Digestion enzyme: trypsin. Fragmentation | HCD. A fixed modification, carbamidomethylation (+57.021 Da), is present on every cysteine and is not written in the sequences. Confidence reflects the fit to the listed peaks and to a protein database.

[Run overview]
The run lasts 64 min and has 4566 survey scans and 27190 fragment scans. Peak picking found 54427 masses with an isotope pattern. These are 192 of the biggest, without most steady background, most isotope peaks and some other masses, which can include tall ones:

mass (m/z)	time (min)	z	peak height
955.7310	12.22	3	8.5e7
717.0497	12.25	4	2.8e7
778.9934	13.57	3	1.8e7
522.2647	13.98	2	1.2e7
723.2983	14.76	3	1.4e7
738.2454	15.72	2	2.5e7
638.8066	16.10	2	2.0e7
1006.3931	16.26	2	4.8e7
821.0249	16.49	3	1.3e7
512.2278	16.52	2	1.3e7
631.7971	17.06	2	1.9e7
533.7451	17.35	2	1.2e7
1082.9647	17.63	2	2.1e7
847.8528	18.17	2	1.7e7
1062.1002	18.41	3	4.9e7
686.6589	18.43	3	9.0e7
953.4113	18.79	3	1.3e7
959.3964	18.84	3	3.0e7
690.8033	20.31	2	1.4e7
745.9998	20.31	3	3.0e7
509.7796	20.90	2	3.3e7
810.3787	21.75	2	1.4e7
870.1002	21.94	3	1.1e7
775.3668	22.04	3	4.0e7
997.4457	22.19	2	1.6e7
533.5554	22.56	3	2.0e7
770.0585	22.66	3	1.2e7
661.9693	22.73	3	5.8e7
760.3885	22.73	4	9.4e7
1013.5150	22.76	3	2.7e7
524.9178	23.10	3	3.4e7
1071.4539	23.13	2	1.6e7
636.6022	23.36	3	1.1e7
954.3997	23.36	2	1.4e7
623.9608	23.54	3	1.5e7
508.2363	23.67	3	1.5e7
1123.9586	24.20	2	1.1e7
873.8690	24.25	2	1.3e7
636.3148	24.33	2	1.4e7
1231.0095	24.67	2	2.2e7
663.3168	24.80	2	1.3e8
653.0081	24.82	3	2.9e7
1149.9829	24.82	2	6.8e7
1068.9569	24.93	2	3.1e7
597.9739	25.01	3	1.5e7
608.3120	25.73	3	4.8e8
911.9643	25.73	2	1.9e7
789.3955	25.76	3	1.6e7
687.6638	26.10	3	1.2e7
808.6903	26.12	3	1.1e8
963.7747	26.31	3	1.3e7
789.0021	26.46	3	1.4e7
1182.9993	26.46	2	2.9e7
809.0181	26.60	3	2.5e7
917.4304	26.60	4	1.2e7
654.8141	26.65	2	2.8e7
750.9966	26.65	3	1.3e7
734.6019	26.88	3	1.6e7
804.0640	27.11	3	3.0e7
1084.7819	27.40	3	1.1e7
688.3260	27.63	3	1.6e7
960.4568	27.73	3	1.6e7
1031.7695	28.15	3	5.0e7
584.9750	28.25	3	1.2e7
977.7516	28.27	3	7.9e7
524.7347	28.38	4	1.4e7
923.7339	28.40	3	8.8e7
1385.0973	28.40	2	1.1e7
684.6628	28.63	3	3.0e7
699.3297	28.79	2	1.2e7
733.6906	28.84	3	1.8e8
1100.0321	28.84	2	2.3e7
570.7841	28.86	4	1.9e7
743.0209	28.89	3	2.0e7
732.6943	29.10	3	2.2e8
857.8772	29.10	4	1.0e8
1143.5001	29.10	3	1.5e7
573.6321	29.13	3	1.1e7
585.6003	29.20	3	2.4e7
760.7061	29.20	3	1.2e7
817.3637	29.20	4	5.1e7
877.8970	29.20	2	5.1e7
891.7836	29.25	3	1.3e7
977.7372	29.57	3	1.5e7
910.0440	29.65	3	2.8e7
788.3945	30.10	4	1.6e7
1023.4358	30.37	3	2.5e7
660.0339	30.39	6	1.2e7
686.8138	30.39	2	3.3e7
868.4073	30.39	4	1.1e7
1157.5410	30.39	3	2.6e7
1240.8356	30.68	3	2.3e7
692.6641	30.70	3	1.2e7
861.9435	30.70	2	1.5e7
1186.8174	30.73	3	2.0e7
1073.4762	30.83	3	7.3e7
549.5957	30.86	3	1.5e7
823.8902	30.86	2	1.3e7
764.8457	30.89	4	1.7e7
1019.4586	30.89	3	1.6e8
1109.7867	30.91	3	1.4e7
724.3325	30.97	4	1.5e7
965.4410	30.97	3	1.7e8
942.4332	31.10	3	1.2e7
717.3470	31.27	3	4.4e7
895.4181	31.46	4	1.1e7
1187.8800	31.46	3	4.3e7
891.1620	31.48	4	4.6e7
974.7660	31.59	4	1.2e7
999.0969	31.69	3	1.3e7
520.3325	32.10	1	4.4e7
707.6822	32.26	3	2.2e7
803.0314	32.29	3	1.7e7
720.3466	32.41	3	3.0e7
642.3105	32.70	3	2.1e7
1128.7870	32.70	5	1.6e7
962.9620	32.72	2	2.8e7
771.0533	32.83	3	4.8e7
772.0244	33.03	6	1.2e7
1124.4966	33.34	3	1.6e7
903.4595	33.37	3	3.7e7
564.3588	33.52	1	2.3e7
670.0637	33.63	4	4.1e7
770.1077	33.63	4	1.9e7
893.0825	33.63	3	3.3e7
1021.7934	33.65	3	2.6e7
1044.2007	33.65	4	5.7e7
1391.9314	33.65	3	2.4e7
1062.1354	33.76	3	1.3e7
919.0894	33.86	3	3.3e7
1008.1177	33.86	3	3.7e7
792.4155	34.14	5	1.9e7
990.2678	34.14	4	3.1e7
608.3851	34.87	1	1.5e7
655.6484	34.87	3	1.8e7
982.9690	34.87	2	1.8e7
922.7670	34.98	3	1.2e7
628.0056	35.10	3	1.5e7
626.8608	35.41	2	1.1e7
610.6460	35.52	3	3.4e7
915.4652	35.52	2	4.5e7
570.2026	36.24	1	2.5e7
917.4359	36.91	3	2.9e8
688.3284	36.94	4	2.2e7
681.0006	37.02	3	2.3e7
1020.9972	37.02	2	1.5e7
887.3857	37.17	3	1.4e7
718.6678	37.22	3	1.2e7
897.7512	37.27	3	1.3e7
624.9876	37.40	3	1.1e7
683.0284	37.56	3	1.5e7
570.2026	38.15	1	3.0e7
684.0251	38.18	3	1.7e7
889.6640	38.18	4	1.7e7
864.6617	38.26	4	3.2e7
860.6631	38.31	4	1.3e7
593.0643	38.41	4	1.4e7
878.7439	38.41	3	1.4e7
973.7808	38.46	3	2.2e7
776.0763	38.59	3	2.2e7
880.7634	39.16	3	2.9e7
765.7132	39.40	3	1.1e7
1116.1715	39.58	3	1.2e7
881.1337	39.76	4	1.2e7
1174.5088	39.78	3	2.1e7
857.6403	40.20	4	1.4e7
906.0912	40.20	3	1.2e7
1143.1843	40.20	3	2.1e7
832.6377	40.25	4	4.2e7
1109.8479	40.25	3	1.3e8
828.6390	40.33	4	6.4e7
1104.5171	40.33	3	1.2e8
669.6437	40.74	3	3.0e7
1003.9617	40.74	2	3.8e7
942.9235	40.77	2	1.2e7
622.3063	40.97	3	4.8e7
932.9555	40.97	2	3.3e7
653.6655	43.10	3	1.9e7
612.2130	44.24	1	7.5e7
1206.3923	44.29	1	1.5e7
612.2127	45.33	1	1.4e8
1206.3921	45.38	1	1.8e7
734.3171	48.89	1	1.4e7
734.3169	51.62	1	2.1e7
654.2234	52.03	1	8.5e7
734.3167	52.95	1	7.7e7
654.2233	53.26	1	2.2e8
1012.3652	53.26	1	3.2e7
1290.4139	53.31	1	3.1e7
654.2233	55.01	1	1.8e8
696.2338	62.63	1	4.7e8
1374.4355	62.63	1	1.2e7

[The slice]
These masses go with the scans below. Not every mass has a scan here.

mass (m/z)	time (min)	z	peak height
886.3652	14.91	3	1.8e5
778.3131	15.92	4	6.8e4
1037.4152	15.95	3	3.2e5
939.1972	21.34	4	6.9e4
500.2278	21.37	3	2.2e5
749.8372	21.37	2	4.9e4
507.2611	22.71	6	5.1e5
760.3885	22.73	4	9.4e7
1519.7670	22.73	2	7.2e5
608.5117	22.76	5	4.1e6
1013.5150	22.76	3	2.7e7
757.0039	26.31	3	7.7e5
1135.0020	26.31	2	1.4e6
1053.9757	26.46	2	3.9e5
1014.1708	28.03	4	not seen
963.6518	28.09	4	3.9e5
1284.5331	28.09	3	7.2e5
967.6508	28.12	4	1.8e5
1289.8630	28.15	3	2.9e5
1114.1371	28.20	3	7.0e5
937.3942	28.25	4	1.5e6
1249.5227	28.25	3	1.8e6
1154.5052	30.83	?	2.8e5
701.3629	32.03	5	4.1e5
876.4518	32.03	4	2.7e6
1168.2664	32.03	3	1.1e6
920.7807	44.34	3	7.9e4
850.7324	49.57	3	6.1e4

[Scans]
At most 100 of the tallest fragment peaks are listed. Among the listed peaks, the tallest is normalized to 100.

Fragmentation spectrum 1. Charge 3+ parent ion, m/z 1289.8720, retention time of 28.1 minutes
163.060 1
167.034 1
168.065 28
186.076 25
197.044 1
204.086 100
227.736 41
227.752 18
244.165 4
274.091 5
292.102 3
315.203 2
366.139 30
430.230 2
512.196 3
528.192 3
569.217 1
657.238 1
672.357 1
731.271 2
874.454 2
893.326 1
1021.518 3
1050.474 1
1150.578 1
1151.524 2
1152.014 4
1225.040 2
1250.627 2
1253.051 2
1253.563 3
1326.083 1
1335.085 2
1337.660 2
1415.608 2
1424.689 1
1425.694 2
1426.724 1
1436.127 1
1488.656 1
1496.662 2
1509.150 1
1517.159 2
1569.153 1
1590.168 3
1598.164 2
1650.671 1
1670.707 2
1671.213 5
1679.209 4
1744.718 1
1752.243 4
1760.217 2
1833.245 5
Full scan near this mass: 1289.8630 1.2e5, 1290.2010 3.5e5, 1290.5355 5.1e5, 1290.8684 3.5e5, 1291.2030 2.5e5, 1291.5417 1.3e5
Assigned peaks: 244.165 is y2, 315.203 is y3, 430.230 is y4, 672.357 is y6, 874.454 is y8, 1021.518 is y9, 1250.627 is y11, 1337.660 is y12, 1424.689 is y13, 168.065 is ox HexNAc-2H2O, 186.076 is ox HexNAc-H2O, 204.086 is ox HexNAc, 366.139 is ox HexHexNAc, 512.196 is ox HexHexNAcFuc, 528.192 is ox Hex2HexNAc, 1151.524 is Y1 2+, 1253.051 is Y2 2+, 1326.083 is Y2+Fuc 2+, 1253.563 is Y2 2+ isotope, 1425.694 is y13 isotope
Candidates: {"GTNESDASSTQFTTEIDAPK with an N-glycan of about 1769 Da, composition not settled": 0.90}

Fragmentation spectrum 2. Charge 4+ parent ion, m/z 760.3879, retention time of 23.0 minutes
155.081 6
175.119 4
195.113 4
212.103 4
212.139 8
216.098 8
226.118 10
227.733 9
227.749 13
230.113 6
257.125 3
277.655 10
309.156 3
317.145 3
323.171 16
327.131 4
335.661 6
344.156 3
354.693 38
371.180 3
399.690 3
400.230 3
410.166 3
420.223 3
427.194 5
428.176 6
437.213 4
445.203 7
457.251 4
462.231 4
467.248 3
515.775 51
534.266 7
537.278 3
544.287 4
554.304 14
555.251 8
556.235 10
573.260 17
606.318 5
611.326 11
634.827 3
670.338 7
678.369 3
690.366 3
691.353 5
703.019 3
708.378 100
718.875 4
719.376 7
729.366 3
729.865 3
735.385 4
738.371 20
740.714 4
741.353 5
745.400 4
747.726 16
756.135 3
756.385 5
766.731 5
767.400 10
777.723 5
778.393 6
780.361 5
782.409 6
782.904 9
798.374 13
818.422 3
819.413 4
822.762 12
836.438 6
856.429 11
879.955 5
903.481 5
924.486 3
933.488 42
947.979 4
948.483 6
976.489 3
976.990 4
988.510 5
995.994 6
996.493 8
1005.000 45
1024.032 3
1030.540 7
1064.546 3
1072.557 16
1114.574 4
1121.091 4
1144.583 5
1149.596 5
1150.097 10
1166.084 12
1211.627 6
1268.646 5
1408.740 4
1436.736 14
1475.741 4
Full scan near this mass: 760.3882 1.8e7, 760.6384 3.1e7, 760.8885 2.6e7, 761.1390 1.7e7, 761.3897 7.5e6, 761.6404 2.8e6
Assigned peaks: 175.119 is y1, 400.230 is y3, 457.251 is y4, 554.304 is y5, 277.655 is y5 2+, 611.326 is y6, 708.378 is y7, 354.693 is y7 2+, 836.438 is y8, 933.488 is y9, 467.248 is y9 2+, 1030.540 is y10, 515.775 is y10 2+, 544.287 is y11 2+, 1144.583 is y12, 782.409 is y16 2+, 924.486 is y18 2+, 988.510 is y19 2+, 1024.032 is y20 2+, 1072.557 is y21 2+, 1121.091 is y22 2+, 747.726 is y22 3+, 1149.596 is y23 2+, 766.731 is y23 3+, 822.762 is y25 3+, 230.113 is b2, 317.145 is b3, 445.203 is b4, 573.260 is b5, 741.353 is b7, 798.374 is b8, 1475.741 is b14, 738.371 is b14 2+, 947.979 is b18 2+, 976.489 is b19 2+, 1005.000 is b20 2+, 1166.084 is b23 2+, 537.278 is y5-NH3, 691.353 is y7-NH3, 819.413 is y8-NH3, 212.103 is b2-H2O, 427.194 is b4-H2O, 428.176 is b4-NH3, 555.251 is b5-H2O, 556.235 is b5-NH3, 780.361 is b8-H2O, 729.366 is b14-H2O 2+, 995.994 is b20-H2O 2+, 996.493 is b20-NH3 2+, 756.135 is precursor-NH3 4+, 155.081 is internal GP, 195.113 is internal PP, 216.098 is internal SQ, 226.118 is internal QP, 257.125 is internal QQ, 309.156 is internal GGPP, 323.171 is internal PPQ, 344.156 is internal SQQ, 420.223 is internal PPPQ, 437.213 is internal PPQGG, 534.266 is internal PPPQGG, 678.369 is internal PPAQQR, 729.865 is b14-H2O 2+ isotope, 756.385 is precursor-NH3 4+ isotope, 948.483 is b18 2+ isotope, 976.990 is b19 2+ isotope, 1150.097 is y23 2+ isotope
Candidates: {"QTSQQPAGPPAQQRPPPQGGPPQPGPGPQR": 0.99}

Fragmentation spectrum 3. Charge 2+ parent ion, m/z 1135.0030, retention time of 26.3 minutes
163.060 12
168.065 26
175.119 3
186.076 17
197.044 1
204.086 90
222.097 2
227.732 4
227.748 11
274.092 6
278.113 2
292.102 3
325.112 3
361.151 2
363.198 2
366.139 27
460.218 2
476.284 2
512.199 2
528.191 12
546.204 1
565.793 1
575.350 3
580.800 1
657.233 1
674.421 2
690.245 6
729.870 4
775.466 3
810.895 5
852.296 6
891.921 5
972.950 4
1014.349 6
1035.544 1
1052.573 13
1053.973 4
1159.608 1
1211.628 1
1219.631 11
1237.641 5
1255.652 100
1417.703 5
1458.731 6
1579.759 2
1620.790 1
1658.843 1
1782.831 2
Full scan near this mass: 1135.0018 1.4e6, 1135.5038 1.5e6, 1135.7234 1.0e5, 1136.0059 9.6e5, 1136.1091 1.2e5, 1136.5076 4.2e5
Assigned peaks: 175.119 is y1, 363.198 is y3, 476.284 is y4, 575.350 is y5, 674.421 is y6, 775.466 is y7, 278.113 is b2, 361.151 is b3-H2O, 460.218 is b4-H2O, 168.065 is ox HexNAc-2H2O, 186.076 is ox HexNAc-H2O, 204.086 is ox HexNAc, 366.139 is ox HexHexNAc, 528.191 is ox Hex2HexNAc, 729.870 is Y2 2+, 810.895 is Y3 2+, 891.921 is Y4 2+, 972.950 is Y5 2+, 1052.573 is Y0, 1255.652 is Y1, 1458.731 is Y2, 1620.790 is Y3, 1782.831 is Y4
Candidates: {"NYTVVLSTR plus an N-glycan near 1216 Da; its composition is open": 0.90}

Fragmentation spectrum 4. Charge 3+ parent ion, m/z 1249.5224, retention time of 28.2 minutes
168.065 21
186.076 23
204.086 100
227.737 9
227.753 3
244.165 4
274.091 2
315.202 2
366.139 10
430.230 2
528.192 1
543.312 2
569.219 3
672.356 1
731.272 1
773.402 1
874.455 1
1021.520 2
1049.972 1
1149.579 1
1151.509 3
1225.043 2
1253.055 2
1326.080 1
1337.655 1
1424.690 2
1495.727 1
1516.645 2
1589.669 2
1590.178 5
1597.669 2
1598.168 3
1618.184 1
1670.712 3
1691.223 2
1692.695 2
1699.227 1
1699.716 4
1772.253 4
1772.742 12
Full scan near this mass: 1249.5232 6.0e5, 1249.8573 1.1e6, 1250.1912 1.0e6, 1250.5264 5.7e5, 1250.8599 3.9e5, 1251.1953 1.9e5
Assigned peaks: 244.165 is y2, 315.202 is y3, 430.230 is y4, 543.312 is y5, 672.356 is y6, 773.402 is y7, 874.455 is y8, 1021.520 is y9, 1149.579 is y10, 1337.655 is y12, 1424.690 is y13, 1495.727 is y14, 168.065 is ox HexNAc-2H2O, 186.076 is ox HexNAc-H2O, 204.086 is ox HexNAc, 366.139 is ox HexHexNAc, 528.192 is ox Hex2HexNAc, 1049.972 is Y0 2+, 1151.509 is Y1 2+, 1253.055 is Y2 2+, 1326.080 is Y2+Fuc 2+
Candidates: {"GTNESDASSTQFTTEIDAPK plus an N-glycan near 1648 Da; its composition is open": 0.90}

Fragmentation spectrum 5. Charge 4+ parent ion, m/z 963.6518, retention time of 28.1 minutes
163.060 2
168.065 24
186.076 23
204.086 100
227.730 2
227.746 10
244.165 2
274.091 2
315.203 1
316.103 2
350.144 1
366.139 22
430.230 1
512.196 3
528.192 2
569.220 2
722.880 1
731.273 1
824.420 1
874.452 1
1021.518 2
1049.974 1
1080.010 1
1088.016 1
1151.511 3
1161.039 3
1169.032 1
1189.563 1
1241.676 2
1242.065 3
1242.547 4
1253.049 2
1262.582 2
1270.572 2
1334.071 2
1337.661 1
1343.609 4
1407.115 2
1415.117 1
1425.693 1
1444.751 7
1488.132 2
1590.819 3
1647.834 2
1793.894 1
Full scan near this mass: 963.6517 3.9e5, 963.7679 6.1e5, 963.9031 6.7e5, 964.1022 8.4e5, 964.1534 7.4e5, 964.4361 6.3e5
Assigned peaks: 244.165 is y2, 315.203 is y3, 430.230 is y4, 874.452 is y8, 1021.518 is y9, 1337.661 is y12, 168.065 is ox HexNAc-2H2O, 186.076 is ox HexNAc-H2O, 204.086 is ox HexNAc, 366.139 is ox HexHexNAc, 512.196 is ox HexHexNAcFuc, 528.192 is ox Hex2HexNAc, 1049.974 is Y0 2+, 1151.511 is Y1 2+, 1253.049 is Y2 2+, 1334.071 is Y3 2+, 1415.117 is Y4 2+
Candidates: {"GTNESDASSTQFTTEIDAPK plus an N-glycan near 1753 Da; its composition is open": 0.90}

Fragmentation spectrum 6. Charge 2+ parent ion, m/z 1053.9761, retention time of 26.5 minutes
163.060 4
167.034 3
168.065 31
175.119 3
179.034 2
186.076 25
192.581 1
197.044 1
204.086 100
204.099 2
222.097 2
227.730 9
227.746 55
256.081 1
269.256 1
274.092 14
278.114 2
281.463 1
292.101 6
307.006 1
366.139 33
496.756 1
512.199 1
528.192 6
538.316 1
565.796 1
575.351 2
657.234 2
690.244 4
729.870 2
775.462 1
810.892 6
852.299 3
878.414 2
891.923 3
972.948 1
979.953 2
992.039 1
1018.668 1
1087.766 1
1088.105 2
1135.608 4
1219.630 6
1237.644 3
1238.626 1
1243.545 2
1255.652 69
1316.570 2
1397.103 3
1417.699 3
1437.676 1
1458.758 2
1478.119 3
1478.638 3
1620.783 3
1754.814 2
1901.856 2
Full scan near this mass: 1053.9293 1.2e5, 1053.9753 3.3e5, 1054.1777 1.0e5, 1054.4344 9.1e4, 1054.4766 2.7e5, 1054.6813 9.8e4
Assigned peaks: 175.119 is y1, 575.351 is y5, 775.462 is y7, 278.114 is b2, 168.065 is ox HexNAc-2H2O, 186.076 is ox HexNAc-H2O, 204.086 is ox HexNAc, 366.139 is ox HexHexNAc, 528.192 is ox Hex2HexNAc, 729.870 is Y2 2+, 810.892 is Y3 2+, 891.923 is Y4 2+, 972.948 is Y5 2+, 1255.652 is Y1, 1458.758 is Y2, 1620.783 is Y3
Candidates: {"NYTVVLSTR, glycosylated (about 1054 Da of glycan, composition uncertain)": 0.90}

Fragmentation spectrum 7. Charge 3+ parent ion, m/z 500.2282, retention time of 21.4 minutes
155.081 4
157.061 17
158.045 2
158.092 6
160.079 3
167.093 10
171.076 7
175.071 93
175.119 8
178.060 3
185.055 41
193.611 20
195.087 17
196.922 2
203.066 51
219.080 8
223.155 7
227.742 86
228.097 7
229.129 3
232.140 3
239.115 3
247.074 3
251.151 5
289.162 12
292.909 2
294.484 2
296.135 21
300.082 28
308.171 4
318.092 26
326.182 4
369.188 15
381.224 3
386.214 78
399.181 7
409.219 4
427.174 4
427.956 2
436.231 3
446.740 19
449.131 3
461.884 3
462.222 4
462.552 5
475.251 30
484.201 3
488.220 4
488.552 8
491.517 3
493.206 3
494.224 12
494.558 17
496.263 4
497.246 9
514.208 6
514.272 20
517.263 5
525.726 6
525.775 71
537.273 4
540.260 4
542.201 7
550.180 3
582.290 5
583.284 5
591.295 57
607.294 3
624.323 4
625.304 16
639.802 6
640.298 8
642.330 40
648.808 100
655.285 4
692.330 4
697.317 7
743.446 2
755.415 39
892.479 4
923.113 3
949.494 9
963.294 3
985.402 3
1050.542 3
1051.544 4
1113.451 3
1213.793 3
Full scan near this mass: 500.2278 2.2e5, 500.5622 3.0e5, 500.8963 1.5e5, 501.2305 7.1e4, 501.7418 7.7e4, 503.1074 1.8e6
Assigned peaks: 175.119 is y1, 232.140 is y2, 289.162 is y3, 386.214 is y4, 193.611 is y4 2+, 514.272 is y5, 642.330 is y6, 755.415 is y7, 892.479 is y8, 446.740 is y8 2+, 949.494 is y9, 475.251 is y9 2+, 1050.542 is y10, 525.775 is y10 2+, 591.295 is y11 2+, 648.808 is y12 2+, 692.330 is y13 2+, 461.884 is y13 3+, 203.066 is b2, 318.092 is b3, 449.131 is b4, 550.180 is b5, 985.402 is b9, 493.206 is b9 2+, 1113.451 is b10, 158.092 is y1-NH3, 369.188 is y4-NH3, 497.246 is y5-NH3, 625.304 is y6-NH3, 517.263 is y10-NH3 2+, 582.290 is y11-H2O 2+, 639.802 is y12-H2O 2+, 640.298 is y12-NH3 2+, 185.055 is b2-H2O, 300.082 is b3-H2O, 484.201 is b9-H2O 2+, 175.071 is a2, 494.224 is precursor-H2O 3+, 155.081 is internal PG, 167.093 is internal GH-CO, 195.087 is internal GH, 219.080 is internal DM-CO, 223.155 is internal HI-CO, 247.074 is internal DM, 251.151 is internal HI, 296.135 is internal TGH, 308.171 is internal GHI, 409.219 is internal TGHI, 427.174 is internal MTGH, 436.231 is internal GHIQ, 462.222 is y13 3+ isotope, 462.552 is y13 3+ 2nd isotope, 494.558 is precursor-H2O 3+ isotope
Candidates: {"DSDMTGHIQQPGGR": 0.99}

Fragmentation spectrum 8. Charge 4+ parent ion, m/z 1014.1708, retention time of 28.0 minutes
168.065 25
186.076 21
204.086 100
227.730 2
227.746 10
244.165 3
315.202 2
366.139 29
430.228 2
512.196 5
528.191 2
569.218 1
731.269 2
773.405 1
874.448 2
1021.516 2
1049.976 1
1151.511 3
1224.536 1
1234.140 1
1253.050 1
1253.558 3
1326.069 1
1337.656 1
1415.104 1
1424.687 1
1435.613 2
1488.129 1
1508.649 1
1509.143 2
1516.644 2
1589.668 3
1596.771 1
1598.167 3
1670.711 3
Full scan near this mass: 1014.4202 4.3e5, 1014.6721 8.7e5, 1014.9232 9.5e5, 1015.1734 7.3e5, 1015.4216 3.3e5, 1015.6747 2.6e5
Assigned peaks: 244.165 is y2, 315.202 is y3, 430.228 is y4, 773.405 is y7, 874.448 is y8, 1021.516 is y9, 1337.656 is y12, 1424.687 is y13, 168.065 is ox HexNAc-2H2O, 186.076 is ox HexNAc-H2O, 204.086 is ox HexNAc, 366.139 is ox HexHexNAc, 528.191 is ox Hex2HexNAc, 1049.976 is Y0 2+, 1151.511 is Y1 2+, 1253.050 is Y2 2+, 1415.104 is Y4 2+, 1253.558 is Y2 2+ isotope
Candidates: {"GTNESDASSTQFTTEIDAPK, glycosylated (about 1955 Da of glycan, composition uncertain)": 0.90}

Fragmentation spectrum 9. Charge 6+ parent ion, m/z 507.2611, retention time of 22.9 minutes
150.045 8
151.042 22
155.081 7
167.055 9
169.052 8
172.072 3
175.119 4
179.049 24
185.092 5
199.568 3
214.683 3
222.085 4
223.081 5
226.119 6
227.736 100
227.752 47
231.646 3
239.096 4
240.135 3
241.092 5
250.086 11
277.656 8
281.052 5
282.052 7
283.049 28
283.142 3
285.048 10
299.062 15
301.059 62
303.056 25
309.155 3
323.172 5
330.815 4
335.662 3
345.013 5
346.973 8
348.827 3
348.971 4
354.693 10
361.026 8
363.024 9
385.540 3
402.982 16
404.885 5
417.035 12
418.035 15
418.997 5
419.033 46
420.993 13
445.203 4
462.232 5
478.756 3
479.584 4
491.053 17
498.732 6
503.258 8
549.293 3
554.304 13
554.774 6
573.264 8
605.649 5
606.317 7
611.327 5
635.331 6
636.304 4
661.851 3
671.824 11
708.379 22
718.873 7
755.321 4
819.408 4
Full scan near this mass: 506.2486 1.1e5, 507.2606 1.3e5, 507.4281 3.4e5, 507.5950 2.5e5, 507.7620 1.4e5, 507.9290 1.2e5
Same neutral mass as scan 2, at another charge and at about the same time. Recurring here: that scan's b4, b5, y1, y5, y5 2+, y6, y7 and y7 2+.
Assigned peaks: 175.119 is y1, 554.304 is y5, 277.656 is y5 2+, 611.327 is y6, 708.379 is y7, 354.693 is y7 2+, 445.203 is b4, 573.264 is b5, 819.408 is y8-NH3
Candidates: {"QTSQQPAGPPAQQRPPPQGGPPQPGPGPQR": 0.60}

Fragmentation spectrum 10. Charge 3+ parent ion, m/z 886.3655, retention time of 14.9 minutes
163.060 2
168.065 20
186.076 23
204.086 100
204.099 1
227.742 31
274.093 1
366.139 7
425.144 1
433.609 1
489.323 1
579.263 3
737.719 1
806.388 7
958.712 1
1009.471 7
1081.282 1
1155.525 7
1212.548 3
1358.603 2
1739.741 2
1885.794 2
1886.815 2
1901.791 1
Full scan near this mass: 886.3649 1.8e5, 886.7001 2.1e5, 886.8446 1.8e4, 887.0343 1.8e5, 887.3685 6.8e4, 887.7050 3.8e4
Assigned peaks: nothing assigned
Candidates: no confident match

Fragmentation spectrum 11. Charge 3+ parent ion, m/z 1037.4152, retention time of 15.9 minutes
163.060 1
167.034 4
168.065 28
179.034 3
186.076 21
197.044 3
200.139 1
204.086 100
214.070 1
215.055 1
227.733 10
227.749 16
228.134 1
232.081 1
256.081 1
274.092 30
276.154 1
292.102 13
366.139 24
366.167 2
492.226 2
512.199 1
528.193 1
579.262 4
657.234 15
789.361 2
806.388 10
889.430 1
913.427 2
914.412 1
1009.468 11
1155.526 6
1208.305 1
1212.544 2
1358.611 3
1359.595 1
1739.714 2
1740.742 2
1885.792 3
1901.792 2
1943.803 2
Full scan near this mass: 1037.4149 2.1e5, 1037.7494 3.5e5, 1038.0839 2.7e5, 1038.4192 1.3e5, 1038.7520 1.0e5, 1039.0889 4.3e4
Assigned peaks: 276.154 is y2, 492.226 is y4, 579.262 is y5, 228.134 is b2, 200.139 is a2, 168.065 is ox HexNAc-2H2O, 186.076 is ox HexNAc-H2O, 204.086 is ox HexNAc, 274.092 is ox NeuAc-H2O, 292.102 is ox NeuAc, 366.139 is ox HexHexNAc, 512.199 is ox HexHexNAcFuc, 528.193 is ox Hex2HexNAc, 657.234 is ox HexHexNAcNeuAc, 806.388 is Y0, 1009.468 is Y1, 1155.526 is Y1+Fuc, 1212.544 is Y2, 1358.611 is Y2+Fuc
Candidates: {"N(HexNAc6Hex4Fuc1NeuAc1)ISSEEK": 0.90}

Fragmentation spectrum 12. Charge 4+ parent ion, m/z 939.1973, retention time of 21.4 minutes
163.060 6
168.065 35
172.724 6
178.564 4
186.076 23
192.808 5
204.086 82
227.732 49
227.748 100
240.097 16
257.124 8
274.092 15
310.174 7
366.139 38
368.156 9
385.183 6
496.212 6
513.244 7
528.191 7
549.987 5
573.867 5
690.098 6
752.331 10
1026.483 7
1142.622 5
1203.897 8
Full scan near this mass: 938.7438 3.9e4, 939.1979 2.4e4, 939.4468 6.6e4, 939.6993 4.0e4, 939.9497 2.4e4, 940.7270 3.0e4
Assigned peaks: 310.174 is y2, 257.124 is b2, 385.183 is b3, 513.244 is b4, 240.097 is b2-NH3, 368.156 is b3-NH3, 496.212 is b4-NH3, 752.331 is b6-NH3
Candidates: {"QQQQQQQQQQQQQQQQQQQQQQQQEQLYK": 0.60}

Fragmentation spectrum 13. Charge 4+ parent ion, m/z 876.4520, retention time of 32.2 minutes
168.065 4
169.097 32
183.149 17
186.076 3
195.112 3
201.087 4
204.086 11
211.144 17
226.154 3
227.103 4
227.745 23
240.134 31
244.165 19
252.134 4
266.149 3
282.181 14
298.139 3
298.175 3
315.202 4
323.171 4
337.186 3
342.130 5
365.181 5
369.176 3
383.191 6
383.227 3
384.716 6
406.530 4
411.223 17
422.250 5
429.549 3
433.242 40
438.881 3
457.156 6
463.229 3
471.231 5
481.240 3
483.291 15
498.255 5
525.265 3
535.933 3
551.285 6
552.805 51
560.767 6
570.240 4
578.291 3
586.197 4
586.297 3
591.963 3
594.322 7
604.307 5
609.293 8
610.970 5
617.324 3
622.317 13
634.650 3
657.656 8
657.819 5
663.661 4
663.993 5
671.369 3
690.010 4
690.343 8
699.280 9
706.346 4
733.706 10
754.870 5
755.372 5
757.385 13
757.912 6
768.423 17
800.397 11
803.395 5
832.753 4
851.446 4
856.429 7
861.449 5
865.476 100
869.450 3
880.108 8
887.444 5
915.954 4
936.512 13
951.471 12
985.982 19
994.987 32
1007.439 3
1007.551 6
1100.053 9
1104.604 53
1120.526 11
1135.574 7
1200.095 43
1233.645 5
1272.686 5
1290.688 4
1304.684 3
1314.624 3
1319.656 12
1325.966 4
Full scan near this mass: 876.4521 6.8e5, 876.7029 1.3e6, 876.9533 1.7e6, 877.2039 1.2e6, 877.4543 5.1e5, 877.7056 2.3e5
Assigned peaks: 244.165 is y2, 315.202 is y3, 483.291 is y5, 671.369 is y7, 768.423 is y8, 384.716 is y8 2+, 865.476 is y9, 433.242 is y9 2+, 936.512 is y10, 1007.551 is y11, 1104.604 is y12, 552.805 is y12 2+, 1233.645 is y13, 617.324 is y13 2+, 1304.684 is y14, 757.912 is y16 2+, 211.144 is b2, 570.240 is b5, 699.280 is b6, 1120.526 is b10, 560.767 is b10 2+, 609.293 is b11 2+, 1314.624 is b12, 657.819 is b12 2+, 706.346 is b13 2+, 754.870 is b14 2+, 803.395 is b15 2+, 887.444 is b17 2+, 915.954 is b18 2+, 951.471 is b19 2+, 994.987 is b20 2+, 1100.053 is b22 2+, 1135.574 is b23 2+, 1200.095 is b24 2+, 1319.656 is b27 2+, 226.154 is y2-H2O, 298.175 is y3-NH3, 985.982 is b20-H2O 2+, 183.149 is a2, 169.097 is internal PA, 195.112 is internal PP, 201.087 is internal AE, 227.103 is internal PE, 240.134 is internal PAA, 266.149 is internal PPA, 282.181 is internal PLA, 298.139 is internal AEP, 323.171 is internal PPAG, 337.186 is internal PAAP, 342.130 is internal PED, 369.176 is internal AEPA, 383.191 is internal PPST, 411.223 is internal PLAE, 422.250 is internal PPAR, 457.156 is internal PEDD, 481.240 is internal PPAGAS, 525.265 is internal PSTPAA, 551.285 is internal PPSTPA, 586.197 is internal PEDDE, 755.372 is b14 2+ isotope
Candidates: {"LPEDDEPPARPPPPPPAGASPLAEPAAPPSTPAAPK": 0.99}

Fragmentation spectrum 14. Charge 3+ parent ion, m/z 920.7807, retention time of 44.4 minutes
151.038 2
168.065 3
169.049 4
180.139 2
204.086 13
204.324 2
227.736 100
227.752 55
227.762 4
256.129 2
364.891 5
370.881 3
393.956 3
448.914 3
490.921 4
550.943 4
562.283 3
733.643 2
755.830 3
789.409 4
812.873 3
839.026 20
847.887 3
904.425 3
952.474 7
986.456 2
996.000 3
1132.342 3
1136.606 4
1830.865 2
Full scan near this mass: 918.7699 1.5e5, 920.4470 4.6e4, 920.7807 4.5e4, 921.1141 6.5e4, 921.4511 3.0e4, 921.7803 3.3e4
Assigned peaks: 562.283 is y5, 789.409 is y7, 952.474 is y8, 1136.606 is y10, 755.830 is b15 2+, 847.887 is b17 2+, 904.425 is b18 2+
Candidates: {"GYGLCHGAAGNAYAFLALYNLTQDAK picked at isotope +1": 0.60}

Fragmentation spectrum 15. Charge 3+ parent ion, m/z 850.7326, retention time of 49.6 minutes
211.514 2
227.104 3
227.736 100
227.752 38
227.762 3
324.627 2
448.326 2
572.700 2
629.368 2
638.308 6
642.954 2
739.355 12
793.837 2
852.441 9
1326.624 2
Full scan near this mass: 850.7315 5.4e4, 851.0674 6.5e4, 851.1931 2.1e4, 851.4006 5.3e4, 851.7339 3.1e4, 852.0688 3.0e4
Assigned peaks: 638.308 is y5, 739.355 is y6, 852.441 is y7, 1326.624 is y11
Candidates: {"FPEELTQTFMSCNLITGMFQR": 0.60}

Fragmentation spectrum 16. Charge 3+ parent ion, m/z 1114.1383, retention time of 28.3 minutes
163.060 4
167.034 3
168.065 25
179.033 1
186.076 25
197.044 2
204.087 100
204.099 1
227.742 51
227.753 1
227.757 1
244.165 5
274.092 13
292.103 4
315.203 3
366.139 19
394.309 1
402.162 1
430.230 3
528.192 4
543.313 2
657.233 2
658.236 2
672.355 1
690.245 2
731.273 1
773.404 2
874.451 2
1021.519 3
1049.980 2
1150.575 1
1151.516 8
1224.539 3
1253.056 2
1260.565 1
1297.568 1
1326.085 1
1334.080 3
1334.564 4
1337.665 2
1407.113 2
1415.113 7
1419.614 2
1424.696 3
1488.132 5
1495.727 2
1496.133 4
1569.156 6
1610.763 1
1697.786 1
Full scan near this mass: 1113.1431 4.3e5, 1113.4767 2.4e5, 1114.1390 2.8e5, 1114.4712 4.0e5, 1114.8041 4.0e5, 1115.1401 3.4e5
Assigned peaks: 244.165 is y2, 315.203 is y3, 430.230 is y4, 543.313 is y5, 672.355 is y6, 773.404 is y7, 874.451 is y8, 1021.519 is y9, 1337.665 is y12, 1424.696 is y13, 1495.727 is y14, 1610.763 is y15, 1697.786 is y16, 402.162 is b4, 658.236 is b7-NH3, 168.065 is ox HexNAc-2H2O, 186.076 is ox HexNAc-H2O, 204.087 is ox HexNAc, 366.139 is ox HexHexNAc, 528.192 is ox Hex2HexNAc, 1049.980 is Y0 2+, 1151.516 is Y1 2+, 1224.539 is Y1+Fuc 2+, 1253.056 is Y2 2+, 1326.085 is Y2+Fuc 2+, 1334.080 is Y3 2+, 1415.113 is Y4 2+, 1496.133 is Y5 2+
Candidates: {"GTNESDASSTQFTTEIDAPK plus an N-glycan near 1241 Da; its composition is open": 0.90}

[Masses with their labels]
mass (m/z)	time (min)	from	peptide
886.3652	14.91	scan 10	unknown
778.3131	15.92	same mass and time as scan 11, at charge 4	N(HexNAc6Hex4Fuc1NeuAc1)ISSEEK
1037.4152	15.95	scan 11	N(HexNAc6Hex4Fuc1NeuAc1)ISSEEK
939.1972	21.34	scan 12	QQQQQQQQQQQQQQQQQQQQQQQQEQLYK (uncertain)
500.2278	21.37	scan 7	DSDMTGHIQQPGGR
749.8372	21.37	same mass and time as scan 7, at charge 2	DSDMTGHIQQPGGR
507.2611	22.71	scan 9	QTSQQPAGPPAQQRPPPQGGPPQPGPGPQR (uncertain)
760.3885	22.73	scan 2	QTSQQPAGPPAQQRPPPQGGPPQPGPGPQR
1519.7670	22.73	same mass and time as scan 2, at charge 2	QTSQQPAGPPAQQRPPPQGGPPQPGPGPQR
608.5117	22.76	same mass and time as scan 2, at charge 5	QTSQQPAGPPAQQRPPPQGGPPQPGPGPQR
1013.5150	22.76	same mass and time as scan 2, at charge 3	QTSQQPAGPPAQQRPPPQGGPPQPGPGPQR
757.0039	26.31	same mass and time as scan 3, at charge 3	NYTVVLSTR carrying about 1216 Da of N-glycan of unsettled composition
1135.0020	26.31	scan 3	NYTVVLSTR plus an N-glycan near 1216 Da; its composition is open
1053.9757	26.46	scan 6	NYTVVLSTR, glycosylated (about 1054 Da of glycan, composition uncertain)
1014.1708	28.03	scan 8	GTNESDASSTQFTTEIDAPK with an N-glycan of about 1955 Da, composition not settled
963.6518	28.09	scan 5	GTNESDASSTQFTTEIDAPK plus an N-glycan near 1753 Da; its composition is open
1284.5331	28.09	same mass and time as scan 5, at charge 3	GTNESDASSTQFTTEIDAPK carrying about 1753 Da of N-glycan of unsettled composition
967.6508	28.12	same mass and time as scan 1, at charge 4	GTNESDASSTQFTTEIDAPK carrying about 1769 Da of N-glycan of unsettled composition
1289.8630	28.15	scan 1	GTNESDASSTQFTTEIDAPK plus an N-glycan near 1769 Da; its composition is open
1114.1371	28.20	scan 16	GTNESDASSTQFTTEIDAPK plus an N-glycan near 1241 Da; its composition is open
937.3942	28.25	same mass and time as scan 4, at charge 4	GTNESDASSTQFTTEIDAPK, glycosylated (about 1648 Da of glycan, composition uncertain)
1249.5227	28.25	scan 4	GTNESDASSTQFTTEIDAPK plus an N-glycan near 1648 Da; its composition is open
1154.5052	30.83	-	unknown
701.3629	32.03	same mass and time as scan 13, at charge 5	LPEDDEPPARPPPPPPAGASPLAEPAAPPSTPAAPK
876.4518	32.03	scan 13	LPEDDEPPARPPPPPPAGASPLAEPAAPPSTPAAPK
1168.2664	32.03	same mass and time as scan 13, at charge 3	LPEDDEPPARPPPPPPAGASPLAEPAAPPSTPAAPK
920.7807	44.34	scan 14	GYGLCHGAAGNAYAFLALYNLTQDAK picked at isotope +1 (uncertain)
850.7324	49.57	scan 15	FPEELTQTFMSCNLITGMFQR (uncertain)